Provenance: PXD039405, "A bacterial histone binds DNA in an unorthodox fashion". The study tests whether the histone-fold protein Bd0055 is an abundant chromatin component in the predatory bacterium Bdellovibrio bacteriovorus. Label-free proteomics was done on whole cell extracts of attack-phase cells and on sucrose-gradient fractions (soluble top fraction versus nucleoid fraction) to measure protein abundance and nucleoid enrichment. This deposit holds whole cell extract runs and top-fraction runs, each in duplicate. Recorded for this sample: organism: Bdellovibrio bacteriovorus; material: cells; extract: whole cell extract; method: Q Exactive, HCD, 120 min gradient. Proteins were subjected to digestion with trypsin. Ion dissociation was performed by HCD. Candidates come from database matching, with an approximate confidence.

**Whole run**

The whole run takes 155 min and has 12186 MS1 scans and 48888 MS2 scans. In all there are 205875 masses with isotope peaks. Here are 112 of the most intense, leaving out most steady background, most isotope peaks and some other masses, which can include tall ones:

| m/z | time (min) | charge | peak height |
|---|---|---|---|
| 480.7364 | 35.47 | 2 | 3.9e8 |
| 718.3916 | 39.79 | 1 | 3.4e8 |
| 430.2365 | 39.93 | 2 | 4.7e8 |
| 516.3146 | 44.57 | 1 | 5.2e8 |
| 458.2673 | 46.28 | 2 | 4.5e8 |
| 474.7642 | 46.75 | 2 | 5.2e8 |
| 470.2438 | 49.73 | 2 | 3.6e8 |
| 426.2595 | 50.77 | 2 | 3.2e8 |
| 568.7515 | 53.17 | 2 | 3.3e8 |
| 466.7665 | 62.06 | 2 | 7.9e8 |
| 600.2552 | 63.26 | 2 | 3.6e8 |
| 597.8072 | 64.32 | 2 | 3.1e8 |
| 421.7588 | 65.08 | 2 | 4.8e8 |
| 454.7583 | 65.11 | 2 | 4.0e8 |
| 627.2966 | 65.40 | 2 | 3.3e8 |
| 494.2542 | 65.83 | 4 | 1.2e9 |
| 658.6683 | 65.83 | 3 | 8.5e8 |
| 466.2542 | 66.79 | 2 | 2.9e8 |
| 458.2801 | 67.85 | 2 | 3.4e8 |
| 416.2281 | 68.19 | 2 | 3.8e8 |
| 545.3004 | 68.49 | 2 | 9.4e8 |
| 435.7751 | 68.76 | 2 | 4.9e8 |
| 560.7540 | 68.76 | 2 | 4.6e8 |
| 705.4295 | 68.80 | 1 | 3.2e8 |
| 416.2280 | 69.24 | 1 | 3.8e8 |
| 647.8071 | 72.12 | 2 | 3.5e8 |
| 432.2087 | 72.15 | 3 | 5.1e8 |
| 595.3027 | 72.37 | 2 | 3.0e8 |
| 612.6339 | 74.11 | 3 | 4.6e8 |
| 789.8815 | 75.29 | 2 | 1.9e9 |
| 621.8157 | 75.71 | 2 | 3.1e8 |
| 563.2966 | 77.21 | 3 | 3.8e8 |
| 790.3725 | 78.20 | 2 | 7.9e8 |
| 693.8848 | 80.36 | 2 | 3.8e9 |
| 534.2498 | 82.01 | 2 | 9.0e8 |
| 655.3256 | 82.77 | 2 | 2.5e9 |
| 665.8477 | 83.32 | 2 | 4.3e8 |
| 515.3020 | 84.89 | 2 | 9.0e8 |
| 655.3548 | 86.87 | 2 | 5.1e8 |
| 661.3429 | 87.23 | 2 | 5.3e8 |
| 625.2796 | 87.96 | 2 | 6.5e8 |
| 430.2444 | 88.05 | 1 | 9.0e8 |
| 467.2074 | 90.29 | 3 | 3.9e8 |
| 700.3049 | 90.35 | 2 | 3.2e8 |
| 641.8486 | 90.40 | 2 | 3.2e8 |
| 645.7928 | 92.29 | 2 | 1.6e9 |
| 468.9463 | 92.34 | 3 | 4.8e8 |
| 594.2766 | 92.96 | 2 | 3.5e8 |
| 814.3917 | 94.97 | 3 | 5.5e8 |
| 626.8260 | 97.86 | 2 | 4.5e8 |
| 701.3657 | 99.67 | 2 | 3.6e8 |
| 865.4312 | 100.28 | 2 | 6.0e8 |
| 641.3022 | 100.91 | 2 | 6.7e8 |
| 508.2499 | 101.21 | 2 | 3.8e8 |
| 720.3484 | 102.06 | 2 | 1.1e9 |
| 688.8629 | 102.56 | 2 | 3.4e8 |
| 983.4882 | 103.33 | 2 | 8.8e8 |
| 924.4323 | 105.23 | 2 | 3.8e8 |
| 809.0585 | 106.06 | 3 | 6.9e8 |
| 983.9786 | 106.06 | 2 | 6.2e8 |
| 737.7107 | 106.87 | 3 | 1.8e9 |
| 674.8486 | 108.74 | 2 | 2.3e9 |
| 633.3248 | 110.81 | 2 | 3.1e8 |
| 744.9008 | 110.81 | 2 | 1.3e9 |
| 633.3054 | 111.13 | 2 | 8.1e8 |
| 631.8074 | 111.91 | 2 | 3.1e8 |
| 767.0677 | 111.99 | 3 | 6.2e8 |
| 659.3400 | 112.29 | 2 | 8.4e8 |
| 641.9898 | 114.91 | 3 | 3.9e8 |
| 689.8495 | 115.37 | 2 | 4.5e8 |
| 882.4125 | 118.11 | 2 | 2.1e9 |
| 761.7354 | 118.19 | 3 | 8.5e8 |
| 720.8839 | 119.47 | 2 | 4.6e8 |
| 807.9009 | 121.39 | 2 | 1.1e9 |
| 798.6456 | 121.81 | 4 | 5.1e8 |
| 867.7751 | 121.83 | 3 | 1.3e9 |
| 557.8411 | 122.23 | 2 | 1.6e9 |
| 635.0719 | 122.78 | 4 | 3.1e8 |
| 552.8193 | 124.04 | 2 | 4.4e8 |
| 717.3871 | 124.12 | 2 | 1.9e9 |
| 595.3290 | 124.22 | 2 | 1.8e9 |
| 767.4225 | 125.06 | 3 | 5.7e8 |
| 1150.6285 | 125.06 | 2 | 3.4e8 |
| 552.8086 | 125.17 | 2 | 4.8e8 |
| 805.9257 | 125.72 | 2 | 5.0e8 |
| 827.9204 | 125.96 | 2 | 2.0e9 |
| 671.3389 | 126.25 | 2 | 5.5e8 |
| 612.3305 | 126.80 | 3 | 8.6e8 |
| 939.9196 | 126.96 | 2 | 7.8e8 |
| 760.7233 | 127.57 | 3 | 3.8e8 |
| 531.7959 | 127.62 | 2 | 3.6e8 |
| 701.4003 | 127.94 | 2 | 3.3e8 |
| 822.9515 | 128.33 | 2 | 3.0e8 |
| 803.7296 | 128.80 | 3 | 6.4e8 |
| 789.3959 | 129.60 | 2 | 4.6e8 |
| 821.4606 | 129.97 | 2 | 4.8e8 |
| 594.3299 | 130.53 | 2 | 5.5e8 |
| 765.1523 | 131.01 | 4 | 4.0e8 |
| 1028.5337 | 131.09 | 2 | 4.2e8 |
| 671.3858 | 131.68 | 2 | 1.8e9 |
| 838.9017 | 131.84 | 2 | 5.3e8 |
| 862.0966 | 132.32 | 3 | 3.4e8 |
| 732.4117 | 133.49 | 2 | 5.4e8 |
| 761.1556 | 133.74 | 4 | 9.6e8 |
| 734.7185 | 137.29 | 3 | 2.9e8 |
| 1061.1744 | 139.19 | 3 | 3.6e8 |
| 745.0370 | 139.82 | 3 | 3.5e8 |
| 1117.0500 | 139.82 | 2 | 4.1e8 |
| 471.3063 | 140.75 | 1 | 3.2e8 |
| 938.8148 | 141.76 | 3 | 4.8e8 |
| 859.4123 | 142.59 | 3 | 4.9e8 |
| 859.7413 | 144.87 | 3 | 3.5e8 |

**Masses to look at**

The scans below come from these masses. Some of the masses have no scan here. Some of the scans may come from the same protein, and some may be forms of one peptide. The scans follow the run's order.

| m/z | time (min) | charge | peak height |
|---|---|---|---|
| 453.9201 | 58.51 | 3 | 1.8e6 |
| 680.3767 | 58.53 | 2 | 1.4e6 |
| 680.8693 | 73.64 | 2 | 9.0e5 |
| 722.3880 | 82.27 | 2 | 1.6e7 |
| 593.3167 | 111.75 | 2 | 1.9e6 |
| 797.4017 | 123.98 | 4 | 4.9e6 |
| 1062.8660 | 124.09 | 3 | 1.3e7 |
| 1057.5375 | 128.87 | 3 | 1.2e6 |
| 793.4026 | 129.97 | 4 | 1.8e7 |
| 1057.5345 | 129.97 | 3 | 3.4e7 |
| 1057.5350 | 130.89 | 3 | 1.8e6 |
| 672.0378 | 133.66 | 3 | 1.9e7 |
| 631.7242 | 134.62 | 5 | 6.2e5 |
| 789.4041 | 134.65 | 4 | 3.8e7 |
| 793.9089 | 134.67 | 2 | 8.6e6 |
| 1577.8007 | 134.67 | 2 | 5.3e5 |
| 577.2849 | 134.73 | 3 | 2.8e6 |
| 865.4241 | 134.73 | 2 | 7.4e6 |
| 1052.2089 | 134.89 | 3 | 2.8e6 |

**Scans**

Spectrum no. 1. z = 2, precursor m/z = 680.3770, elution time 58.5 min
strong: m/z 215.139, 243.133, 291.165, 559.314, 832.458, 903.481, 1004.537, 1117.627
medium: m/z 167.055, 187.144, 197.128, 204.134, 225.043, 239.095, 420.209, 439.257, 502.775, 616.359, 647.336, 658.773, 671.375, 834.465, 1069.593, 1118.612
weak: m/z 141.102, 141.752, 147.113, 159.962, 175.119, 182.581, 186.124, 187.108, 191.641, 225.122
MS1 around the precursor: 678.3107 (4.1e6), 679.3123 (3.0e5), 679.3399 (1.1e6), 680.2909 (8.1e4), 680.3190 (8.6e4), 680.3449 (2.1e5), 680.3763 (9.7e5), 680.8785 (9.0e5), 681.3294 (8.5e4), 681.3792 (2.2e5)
Annotated peaks:
* 147.113 = y1
* 186.124 = y2-18
* 187.108 = y2-17
* 204.134 = y2
* 215.139 = a2
* 225.122 = b2-18
* 243.133 = b2
* 291.165 = y3
* 420.209 = y4
* 439.257 = b4-18
* 502.775 = y9^2
* 559.314 = y10^2
* 647.336 = y6
* 671.375 = parent-18^2
* 832.458 = y7
* 903.481 = y8
* 1004.537 = y9
* 1069.593 = b9
* 1117.627 = y10
Leading candidate: EILTAK[Carbamidomethyl]NLESGK (90%)

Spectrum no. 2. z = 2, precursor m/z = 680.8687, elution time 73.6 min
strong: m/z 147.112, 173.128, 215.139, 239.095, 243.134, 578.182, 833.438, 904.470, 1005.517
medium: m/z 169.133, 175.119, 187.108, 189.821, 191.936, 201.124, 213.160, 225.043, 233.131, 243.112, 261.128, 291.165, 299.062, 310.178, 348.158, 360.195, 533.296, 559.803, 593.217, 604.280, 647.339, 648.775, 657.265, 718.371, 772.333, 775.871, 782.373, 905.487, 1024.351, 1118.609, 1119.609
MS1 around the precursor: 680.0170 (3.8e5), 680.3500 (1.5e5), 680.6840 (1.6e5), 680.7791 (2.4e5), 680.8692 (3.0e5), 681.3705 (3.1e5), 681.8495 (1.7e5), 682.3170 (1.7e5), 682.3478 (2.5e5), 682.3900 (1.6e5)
Compared with scan 1, the neutral mass is about 0.98 Da heavier. Shared peaks include scan 1's b2, y1, y3 and y6. Shifted by that mass, divided by the ion's charge: that scan's y7 to 833.438, y8 to 904.470, y9 to 1005.517, y10 to 1118.609, y10^2 to 559.803.
Annotated peaks:
* 147.112 = y1
* 187.108 = y2-17
* 215.139 = a2
* 243.134 = b2
* 291.165 = y3
* 533.296 = y5
* 559.803 = y10^2
* 647.339 = y6
* 833.438 = y7
* 904.470 = y8
* 1005.517 = y9
* 1118.609 = y10
* 1119.609 = y10 iso1
Leading candidate: EILTAK[Carboxymethyl]NLESGK (75%); none of these (25%)

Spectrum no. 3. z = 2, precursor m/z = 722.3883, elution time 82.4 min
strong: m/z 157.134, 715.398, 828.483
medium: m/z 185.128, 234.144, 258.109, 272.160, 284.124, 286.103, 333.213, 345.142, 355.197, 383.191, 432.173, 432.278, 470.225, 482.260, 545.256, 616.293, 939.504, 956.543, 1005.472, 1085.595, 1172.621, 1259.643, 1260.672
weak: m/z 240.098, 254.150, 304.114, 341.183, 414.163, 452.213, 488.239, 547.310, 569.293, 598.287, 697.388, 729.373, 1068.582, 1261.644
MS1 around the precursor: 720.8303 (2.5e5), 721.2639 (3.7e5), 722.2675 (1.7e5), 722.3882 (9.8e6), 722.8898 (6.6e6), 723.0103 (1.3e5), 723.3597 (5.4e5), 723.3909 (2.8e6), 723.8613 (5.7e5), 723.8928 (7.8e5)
Annotated peaks:
* 157.134 = a2
* 185.128 = b2
* 234.144 = y2
* 240.098 = int(EQ-18)
* 254.150 = b3-18
* 258.109 = int(EQ)
* 272.160 = b3
* 284.124 = int(PAD)
* 286.103 = int(SSE-18)
* 304.114 = int(SSE)
* 333.213 = y3
* 341.183 = b4-18
* 345.142 = int(SEQ)
* 383.191 = int(PADV)
* 432.173 = int(SSEQ)
* 432.278 = y4
* 470.225 = b5-18
* 482.260 = int(PADVV)
* 488.239 = b5
* 547.310 = y5
* 569.293 = int(PADVVS)
* 598.287 = b6-18
* 616.293 = b6
* 697.388 = y7-18
* 715.398 = y7
* 729.373 = b7
* 828.483 = y8
* 939.504 = y9-17
* 956.543 = y9
* 1085.595 = y10
* 1172.621 = y11
* 1259.643 = y12
Leading candidate: AISSEQIPADVVSK (99%)

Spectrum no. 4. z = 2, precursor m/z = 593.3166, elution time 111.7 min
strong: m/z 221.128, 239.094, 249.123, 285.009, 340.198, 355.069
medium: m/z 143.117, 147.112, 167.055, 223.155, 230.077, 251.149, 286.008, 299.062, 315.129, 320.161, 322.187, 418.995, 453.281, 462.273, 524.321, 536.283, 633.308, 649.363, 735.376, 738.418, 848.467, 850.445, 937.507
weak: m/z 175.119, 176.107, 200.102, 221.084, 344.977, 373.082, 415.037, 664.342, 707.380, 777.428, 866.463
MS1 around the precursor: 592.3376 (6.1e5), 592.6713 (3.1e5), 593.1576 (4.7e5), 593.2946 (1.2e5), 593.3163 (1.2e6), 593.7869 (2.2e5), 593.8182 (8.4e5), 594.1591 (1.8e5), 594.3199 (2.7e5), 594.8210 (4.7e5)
Annotated peaks:
* 221.128 = a2
* 249.123 = b2
* 315.129 = int(AQD)
* 320.161 = b3
* 322.187 = y3-18
* 340.198 = y3
* 453.281 = y4
* 524.321 = y5
* 738.418 = y7
* 848.467 = y8-18
* 866.463 = y8
* 937.507 = y9
Leading candidate: TFAQDVALHIA (99%)

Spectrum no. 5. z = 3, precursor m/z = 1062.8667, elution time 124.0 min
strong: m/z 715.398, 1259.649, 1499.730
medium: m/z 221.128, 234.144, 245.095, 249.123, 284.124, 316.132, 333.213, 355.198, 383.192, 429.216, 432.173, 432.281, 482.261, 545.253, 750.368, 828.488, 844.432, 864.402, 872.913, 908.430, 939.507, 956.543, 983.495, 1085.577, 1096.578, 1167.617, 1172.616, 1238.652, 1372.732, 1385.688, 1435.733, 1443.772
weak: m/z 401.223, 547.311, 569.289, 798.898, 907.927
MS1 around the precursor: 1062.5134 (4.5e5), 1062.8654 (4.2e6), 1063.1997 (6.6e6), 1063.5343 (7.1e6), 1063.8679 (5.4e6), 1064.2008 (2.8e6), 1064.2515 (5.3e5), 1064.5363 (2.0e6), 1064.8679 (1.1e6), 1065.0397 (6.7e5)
Relative to scan 3, the neutral mass is about 1742.82 Da heavier. Shared peaks include scan 3's y4, y5, y7, y8, y9, y10, y11 and y12.
Annotated peaks:
* 221.128 = a2
* 234.144 = y2
* 245.095 = int(PM[Oxidation])
* 249.123 = b2
* 284.124 = int(PAD)
* 316.132 = int(PM[Oxidation]A)
* 333.213 = y3
* 383.192 = int(PADV)
* 429.216 = int(PM[Oxidation]AI)
* 432.173 = int(SSEQ)
* 432.281 = y4
* 482.261 = int(PADVV)
* 547.311 = y5
* 569.289 = int(PADVVS)
* 715.398 = y7
* 750.368 = b14^2
* 798.898 = b15^2
* 828.488 = y8
* 844.432 = y16^2
* 907.927 = b17^2
* 908.430 = b17^2 iso1
* 939.507 = y9-17
* 956.543 = y9
* 983.495 = b9
* 1085.577 = y10
* 1096.578 = b10
* 1167.617 = b11
* 1172.616 = y11
* 1238.652 = b12
* 1259.649 = y12
* 1372.732 = y13
* 1385.688 = b13
* 1435.733 = b14-64
* 1443.772 = y14
* 1499.730 = b14
Leading candidate: TFAQDVALHIAAM[Oxidation]NPM[Oxidation]AISSEQIPADVVSK (99%)

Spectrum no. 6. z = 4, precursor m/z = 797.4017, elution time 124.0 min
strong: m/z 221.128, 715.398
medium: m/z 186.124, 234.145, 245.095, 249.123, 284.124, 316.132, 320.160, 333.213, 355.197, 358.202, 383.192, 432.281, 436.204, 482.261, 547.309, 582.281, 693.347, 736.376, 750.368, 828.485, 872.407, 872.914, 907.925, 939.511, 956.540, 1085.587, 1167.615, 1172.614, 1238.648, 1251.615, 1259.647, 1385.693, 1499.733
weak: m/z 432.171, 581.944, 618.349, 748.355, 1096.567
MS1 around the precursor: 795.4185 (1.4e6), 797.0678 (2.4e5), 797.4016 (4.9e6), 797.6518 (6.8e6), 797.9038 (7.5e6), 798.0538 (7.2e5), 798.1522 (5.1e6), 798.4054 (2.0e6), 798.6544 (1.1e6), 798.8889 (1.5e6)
Same neutral mass as scan 5, in a different charge state and at about the same time. Shared peaks include scan 5's y4, y5, y7, y8, y9, y10, y11 and y12.
Annotated peaks:
* 221.128 = a2
* 234.145 = y2
* 245.095 = int(PM[Oxidation])
* 249.123 = b2
* 284.124 = int(PAD)
* 316.132 = int(PM[Oxidation]A)
* 320.160 = b3
* 333.213 = y3
* 358.202 = y7^2
* 383.192 = int(PADV)
* 432.171 = int(SSEQ)
* 432.281 = y4
* 482.261 = int(PADVV)
* 547.309 = y5
* 618.349 = y6
* 693.347 = b13^2
* 715.398 = y7
* 750.368 = b14^2
* 828.485 = y8
* 872.407 = b16^2
* 872.914 = b16^2 iso1
* 907.925 = b17^2
* 939.511 = y9-17
* 956.540 = y9
* 1085.587 = y10
* 1096.567 = b10
* 1167.615 = b11
* 1172.614 = y11
* 1238.648 = b12
* 1259.647 = y12
* 1385.693 = b13
* 1499.733 = b14
Leading candidate: TFAQDVALHIAAM[Oxidation]NPM[Oxidation]AISSEQIPADVVSK (99%)

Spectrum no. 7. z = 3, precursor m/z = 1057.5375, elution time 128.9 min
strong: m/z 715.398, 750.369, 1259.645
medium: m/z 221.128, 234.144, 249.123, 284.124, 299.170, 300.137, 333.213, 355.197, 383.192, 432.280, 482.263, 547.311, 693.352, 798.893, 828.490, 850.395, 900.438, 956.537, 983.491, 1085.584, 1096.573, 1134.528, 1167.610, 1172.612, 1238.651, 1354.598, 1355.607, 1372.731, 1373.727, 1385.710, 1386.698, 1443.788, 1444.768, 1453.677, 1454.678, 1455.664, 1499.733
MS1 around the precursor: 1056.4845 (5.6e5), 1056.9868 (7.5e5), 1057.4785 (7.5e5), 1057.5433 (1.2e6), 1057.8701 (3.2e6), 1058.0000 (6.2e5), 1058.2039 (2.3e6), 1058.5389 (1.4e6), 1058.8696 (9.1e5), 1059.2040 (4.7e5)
Compared with scan 6, the neutral mass is about 15.99 Da lighter. Recurring here: that scan's y4, y5, y7, y8, y9, y10, y11 and y12.
Annotated peaks:
* 221.128 = a2
* 234.144 = y2
* 249.123 = b2
* 284.124 = int(PAD)
* 300.137 = int(PMA)
* 333.213 = y3
* 383.192 = int(PADV)
* 432.280 = y4
* 482.263 = int(PADVV)
* 547.311 = y5
* 693.352 = b13^2
* 715.398 = y7
* 750.369 = b14^2
* 798.893 = b15^2
* 828.490 = y8
* 956.537 = y9
* 983.491 = b9
* 1085.584 = y10
* 1096.573 = b10
* 1167.610 = b11
* 1172.612 = y11
* 1238.651 = b12
* 1259.645 = y12
* 1372.731 = y13
* 1373.727 = y13 iso1
* 1499.733 = b14
Leading candidate: TFAQDVALHIAAM[Oxidation]NPMAISSEQIPADVVSK (99%)

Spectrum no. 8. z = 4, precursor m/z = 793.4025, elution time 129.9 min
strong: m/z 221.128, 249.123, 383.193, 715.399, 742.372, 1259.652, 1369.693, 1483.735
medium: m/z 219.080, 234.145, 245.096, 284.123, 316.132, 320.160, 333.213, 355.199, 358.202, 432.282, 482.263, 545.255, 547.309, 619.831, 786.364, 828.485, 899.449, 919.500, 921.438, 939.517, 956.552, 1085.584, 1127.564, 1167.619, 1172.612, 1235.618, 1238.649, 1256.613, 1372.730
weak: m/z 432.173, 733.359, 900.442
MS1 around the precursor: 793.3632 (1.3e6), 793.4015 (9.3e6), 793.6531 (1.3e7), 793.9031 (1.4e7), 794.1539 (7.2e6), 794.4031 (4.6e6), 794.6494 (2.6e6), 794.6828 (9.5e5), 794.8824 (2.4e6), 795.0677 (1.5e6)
The same neutral mass as scan 7, at another charge. A modification may sit on another residue here, which would move the fragments between the two sites. Recurring here: that scan's y4, y5, y7, y8, y10, y11, y12 and y13.
Annotated peaks:
* 221.128 = a2
* 234.145 = y2
* 245.096 = int(PM[Oxidation])
* 249.123 = b2
* 284.123 = int(PAD)
* 316.132 = int(PM[Oxidation]A)
* 320.160 = b3
* 333.213 = y3
* 358.202 = y7^2
* 383.193 = int(PADV)
* 432.173 = int(SSEQ)
* 432.282 = y4
* 482.263 = int(PADVV)
* 547.309 = y5
* 619.831 = b12^2
* 715.399 = y7
* 733.359 = b7
* 742.372 = b14^2
* 828.485 = y8
* 939.517 = y9-17
* 1085.584 = y10
* 1167.619 = b11
* 1172.612 = y11
* 1238.649 = b12
* 1259.652 = y12
* 1369.693 = b13
* 1372.730 = y13
* 1483.735 = b14
Leading candidate: TFAQDVALHIAAMNPM[Oxidation]AISSEQIPADVVSK (99%)
Likely co-fragmented peptide: AM[Oxidation]IEDLIFEAYEK/2 at m/z 794.39, with b2 219.080, y6 786.364, y7 899.449, y9 1127.564, y10 1256.613

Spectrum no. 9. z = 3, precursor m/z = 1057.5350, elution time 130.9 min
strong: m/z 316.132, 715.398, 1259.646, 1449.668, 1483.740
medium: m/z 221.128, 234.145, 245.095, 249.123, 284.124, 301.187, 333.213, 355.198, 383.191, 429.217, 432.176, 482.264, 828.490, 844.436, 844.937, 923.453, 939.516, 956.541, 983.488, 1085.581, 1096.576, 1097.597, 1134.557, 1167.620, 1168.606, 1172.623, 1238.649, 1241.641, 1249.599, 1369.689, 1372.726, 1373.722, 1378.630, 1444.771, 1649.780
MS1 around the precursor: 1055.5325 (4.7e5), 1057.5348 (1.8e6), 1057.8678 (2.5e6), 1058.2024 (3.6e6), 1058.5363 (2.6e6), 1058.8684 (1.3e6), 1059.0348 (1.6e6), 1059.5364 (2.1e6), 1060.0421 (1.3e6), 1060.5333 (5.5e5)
Same neutral mass as scan 8, in a different charge state. Recurring here: that scan's y2, y3, y7, y8, y10, y11, y12 and y13.
Annotated peaks:
* 221.128 = a2
* 234.145 = y2
* 245.095 = int(PM[Oxidation])
* 249.123 = b2
* 284.124 = int(PAD)
* 316.132 = int(PM[Oxidation]A)
* 333.213 = y3
* 383.191 = int(PADV)
* 429.217 = int(PM[Oxidation]AI)
* 432.176 = int(SSEQ)
* 482.264 = int(PADVV)
* 715.398 = y7
* 828.490 = y8
* 844.436 = y16^2
* 844.937 = y16^2 iso1
* 939.516 = y9-17
* 956.541 = y9
* 983.488 = b9
* 1085.581 = y10
* 1096.576 = b10
* 1167.620 = b11
* 1172.623 = y11
* 1238.649 = b12
* 1241.641 = y12-18
* 1259.646 = y12
* 1369.689 = b13
* 1372.726 = y13
* 1373.722 = y13 iso1
* 1483.740 = b14
Leading candidate: TFAQDVALHIAAMNPM[Oxidation]AISSEQIPADVVSK (99%)

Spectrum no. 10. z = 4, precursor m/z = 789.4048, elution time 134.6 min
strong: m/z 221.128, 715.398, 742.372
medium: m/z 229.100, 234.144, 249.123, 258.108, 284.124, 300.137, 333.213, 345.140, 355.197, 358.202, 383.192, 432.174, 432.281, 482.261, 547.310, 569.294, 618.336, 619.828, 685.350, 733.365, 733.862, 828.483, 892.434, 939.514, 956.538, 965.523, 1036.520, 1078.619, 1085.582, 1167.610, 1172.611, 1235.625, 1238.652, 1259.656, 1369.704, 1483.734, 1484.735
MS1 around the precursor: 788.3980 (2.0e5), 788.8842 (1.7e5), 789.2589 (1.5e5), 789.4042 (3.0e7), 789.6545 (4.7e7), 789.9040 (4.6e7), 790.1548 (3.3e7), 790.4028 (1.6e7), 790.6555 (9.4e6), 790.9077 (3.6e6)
Compared with scan 8, the neutral mass is about 15.99 Da lighter. Recurring here: that scan's y4, y5, y7, y7^2, y8, y10, y11 and y12.
Annotated peaks:
* 221.128 = a2
* 229.100 = int(PM)
* 234.144 = y2
* 249.123 = b2
* 258.108 = int(EQ)
* 284.124 = int(PAD)
* 300.137 = int(PMA)
* 333.213 = y3
* 345.140 = int(SEQ)
* 358.202 = y7^2
* 383.192 = int(PADV)
* 432.174 = int(SSEQ)
* 432.281 = y4
* 482.261 = int(PADVV)
* 547.310 = y5
* 569.294 = int(PADVVS)
* 619.828 = b12^2
* 685.350 = b13^2
* 715.398 = y7
* 733.862 = b14-17^2
* 742.372 = b14^2
* 828.483 = y8
* 939.514 = y9-17
* 956.538 = y9
* 1085.582 = y10
* 1167.610 = b11
* 1172.611 = y11
* 1238.652 = b12
* 1259.656 = y12
* 1369.704 = b13
* 1483.734 = b14
* 1484.735 = b14 iso1
Leading candidate: TFAQDVALHIAAMNPMAISSEQIPADVVSK (99%)

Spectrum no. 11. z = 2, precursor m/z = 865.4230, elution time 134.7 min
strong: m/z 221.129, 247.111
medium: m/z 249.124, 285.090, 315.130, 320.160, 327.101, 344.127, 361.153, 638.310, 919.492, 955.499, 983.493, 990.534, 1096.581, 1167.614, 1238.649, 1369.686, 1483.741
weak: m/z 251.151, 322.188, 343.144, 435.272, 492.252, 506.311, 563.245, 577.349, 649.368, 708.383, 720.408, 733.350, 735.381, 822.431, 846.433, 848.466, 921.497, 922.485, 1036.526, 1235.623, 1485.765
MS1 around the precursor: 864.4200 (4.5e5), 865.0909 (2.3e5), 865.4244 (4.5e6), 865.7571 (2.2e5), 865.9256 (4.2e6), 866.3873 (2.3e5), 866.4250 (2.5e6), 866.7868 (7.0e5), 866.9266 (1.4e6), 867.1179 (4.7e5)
Against scan 10, this peptide measures about 1424.76 Da lighter. Shared peaks include that scan's b2, b11, b12, b13 and b14.
Annotated peaks:
* 221.129 = a2
* 247.111 = y2
* 249.124 = b2
* 251.151 = int(LH)
* 315.130 = int(AQD)
* 320.160 = b3
* 322.188 = int(ALH)
* 343.144 = y3-18
* 344.127 = y3-17
* 361.153 = y3
* 435.272 = int(ALHI)
* 492.252 = b9^2
* 563.245 = b5
* 733.350 = b7
* 846.433 = b8
* 955.499 = a9
* 983.493 = b9
* 1096.581 = b10
* 1167.614 = b11
* 1238.649 = b12
* 1369.686 = b13
* 1483.741 = b14
Leading candidate: TFAQDVALHIAAMNPM (99%)

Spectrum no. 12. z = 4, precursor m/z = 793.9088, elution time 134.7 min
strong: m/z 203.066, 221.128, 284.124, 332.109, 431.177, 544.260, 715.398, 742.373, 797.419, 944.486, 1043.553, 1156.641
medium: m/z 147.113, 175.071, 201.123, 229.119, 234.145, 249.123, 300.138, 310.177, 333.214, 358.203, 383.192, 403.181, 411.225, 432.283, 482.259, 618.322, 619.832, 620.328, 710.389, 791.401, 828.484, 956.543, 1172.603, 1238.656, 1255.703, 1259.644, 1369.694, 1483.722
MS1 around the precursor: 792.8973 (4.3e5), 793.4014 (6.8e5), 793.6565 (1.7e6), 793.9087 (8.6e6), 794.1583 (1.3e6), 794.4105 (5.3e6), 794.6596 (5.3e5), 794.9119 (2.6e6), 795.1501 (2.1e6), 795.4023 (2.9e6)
Annotated peaks:
* 147.113 = y1
* 221.128 = a2
* 234.145 = y2
* 249.123 = b2
* 284.124 = int(PAD)
* 333.214 = y3
* 358.203 = y7^2
* 383.192 = int(PADV)
* 432.283 = y4
* 482.259 = int(PADVV)
* 619.832 = b12^2
* 620.328 = b12^2 iso1
* 715.398 = y7
* 742.373 = b14^2
* 828.484 = y8
* 956.543 = y9
* 1238.656 = b12
* 1259.644 = y12
* 1369.694 = b13
Leading candidate: TFAQDVALHIAAMNPM[Oxidation]AISSEQIPADVVSK with an M+2 precursor (90%)

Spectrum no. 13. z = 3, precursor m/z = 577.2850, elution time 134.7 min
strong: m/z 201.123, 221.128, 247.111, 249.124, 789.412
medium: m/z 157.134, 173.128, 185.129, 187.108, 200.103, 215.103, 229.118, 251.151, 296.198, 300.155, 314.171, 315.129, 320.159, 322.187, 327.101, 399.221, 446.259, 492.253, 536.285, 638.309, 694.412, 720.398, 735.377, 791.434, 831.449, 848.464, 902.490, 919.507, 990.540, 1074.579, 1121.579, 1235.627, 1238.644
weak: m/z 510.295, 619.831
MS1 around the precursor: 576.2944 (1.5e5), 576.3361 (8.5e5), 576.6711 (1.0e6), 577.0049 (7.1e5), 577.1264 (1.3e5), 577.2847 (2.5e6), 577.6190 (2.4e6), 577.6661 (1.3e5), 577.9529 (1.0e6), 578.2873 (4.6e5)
Same neutral mass as scan 11, at another charge and at about the same time. The peaks in common include that scan's b2, b3, b9^2, b12 and y2.
Annotated peaks:
* 157.134 = int(AL-28)
* 185.129 = int(AL)
* 187.108 = int(DV-28)
* 200.103 = int(AQ)
* 215.103 = int(DV)
* 221.128 = a2
* 247.111 = y2
* 249.124 = b2
* 251.151 = int(LH)
* 315.129 = int(AQD)
* 320.159 = b3
* 322.187 = int(ALH)
* 399.221 = int(DVAL)
* 492.253 = b9^2
* 619.831 = b12^2
* 1238.644 = b12
Leading candidate: TFAQDVALHIAAMNPM (75%); none of these (25%)

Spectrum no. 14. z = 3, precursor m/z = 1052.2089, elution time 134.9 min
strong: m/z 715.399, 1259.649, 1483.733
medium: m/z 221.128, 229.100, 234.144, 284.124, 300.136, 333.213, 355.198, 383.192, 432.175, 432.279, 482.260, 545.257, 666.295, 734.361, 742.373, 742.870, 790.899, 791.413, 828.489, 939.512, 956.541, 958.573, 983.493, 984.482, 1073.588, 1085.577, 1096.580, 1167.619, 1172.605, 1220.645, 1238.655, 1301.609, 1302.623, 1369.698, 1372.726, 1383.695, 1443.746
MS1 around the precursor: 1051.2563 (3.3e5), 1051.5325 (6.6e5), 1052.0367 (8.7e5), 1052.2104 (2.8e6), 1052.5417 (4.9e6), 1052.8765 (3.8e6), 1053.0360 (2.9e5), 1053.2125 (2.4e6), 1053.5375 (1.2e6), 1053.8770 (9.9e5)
Same neutral mass as scan 10, at another charge and at about the same time. Shared peaks include that scan's y3, y4, y7, y8, y9, y10, y11 and y12.
Annotated peaks:
* 221.128 = a2
* 229.100 = int(PM)
* 234.144 = y2
* 284.124 = int(PAD)
* 300.136 = int(PMA)
* 333.213 = y3
* 383.192 = int(PADV)
* 432.175 = int(SSEQ)
* 432.279 = y4
* 482.260 = int(PADVV)
* 715.399 = y7
* 742.373 = b14^2
* 742.870 = b14^2 iso1
* 790.899 = b15^2
* 828.489 = y8
* 939.512 = y9-17
* 956.541 = y9
* 983.493 = b9
* 1085.577 = y10
* 1096.580 = b10
* 1167.619 = b11
* 1172.605 = y11
* 1220.645 = b12-18
* 1238.655 = b12
* 1259.649 = y12
* 1369.698 = b13
* 1372.726 = y13
* 1483.733 = b14
Leading candidate: TFAQDVALHIAAMNPMAISSEQIPADVVSK (90%)

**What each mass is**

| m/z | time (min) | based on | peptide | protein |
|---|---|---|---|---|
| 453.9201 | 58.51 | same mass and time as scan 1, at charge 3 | EILTAK[Carbamidomethyl]NLESGK | tsf |
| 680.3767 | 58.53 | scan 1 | EILTAK[Carbamidomethyl]NLESGK | tsf |
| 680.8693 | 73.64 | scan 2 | EILTAK[Carboxymethyl]NLESGK (uncertain) | tsf, if the peptide is right |
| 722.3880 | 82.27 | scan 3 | AISSEQIPADVVSK | tsf |
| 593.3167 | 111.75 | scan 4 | TFAQDVALHIA | tsf |
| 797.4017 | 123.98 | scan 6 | TFAQDVALHIAAM[Oxidation]NPM[Oxidation]AISSEQIPADVVSK | tsf |
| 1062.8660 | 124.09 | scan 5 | TFAQDVALHIAAM[Oxidation]NPM[Oxidation]AISSEQIPADVVSK | tsf |
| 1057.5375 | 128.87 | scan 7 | TFAQDVALHIAAM[Oxidation]NPMAISSEQIPADVVSK | tsf |
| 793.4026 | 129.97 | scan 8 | TFAQDVALHIAAMNPM[Oxidation]AISSEQIPADVVSK | tsf |
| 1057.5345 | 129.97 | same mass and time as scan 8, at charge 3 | TFAQDVALHIAAMNPM[Oxidation]AISSEQIPADVVSK | tsf |
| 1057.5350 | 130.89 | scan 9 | TFAQDVALHIAAMNPM[Oxidation]AISSEQIPADVVSK | tsf |
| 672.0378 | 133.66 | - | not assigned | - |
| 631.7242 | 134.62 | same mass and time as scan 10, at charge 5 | TFAQDVALHIAAMNPMAISSEQIPADVVSK | tsf |
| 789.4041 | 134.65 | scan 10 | TFAQDVALHIAAMNPMAISSEQIPADVVSK | tsf |
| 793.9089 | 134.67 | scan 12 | TFAQDVALHIAAMNPM[Oxidation]AISSEQIPADVVSK with an M+2 precursor | tsf |
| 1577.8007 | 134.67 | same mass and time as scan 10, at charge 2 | TFAQDVALHIAAMNPMAISSEQIPADVVSK | tsf |
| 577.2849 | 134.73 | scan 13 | TFAQDVALHIAAMNPM (uncertain) | tsf, if the peptide is right |
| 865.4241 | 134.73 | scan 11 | TFAQDVALHIAAMNPM | tsf |
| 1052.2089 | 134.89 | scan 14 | TFAQDVALHIAAMNPMAISSEQIPADVVSK | tsf |

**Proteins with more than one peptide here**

- Scans 1, 3, 4, 5, 6, 7, 8, 9, 10, 11, 12 and 14: 5 peptides of Elongation factor Ts (tsf, P61331). These scans cover residues 183-212 and 215-226 of its 308 residues. Scans 2 and 13 may belong here too.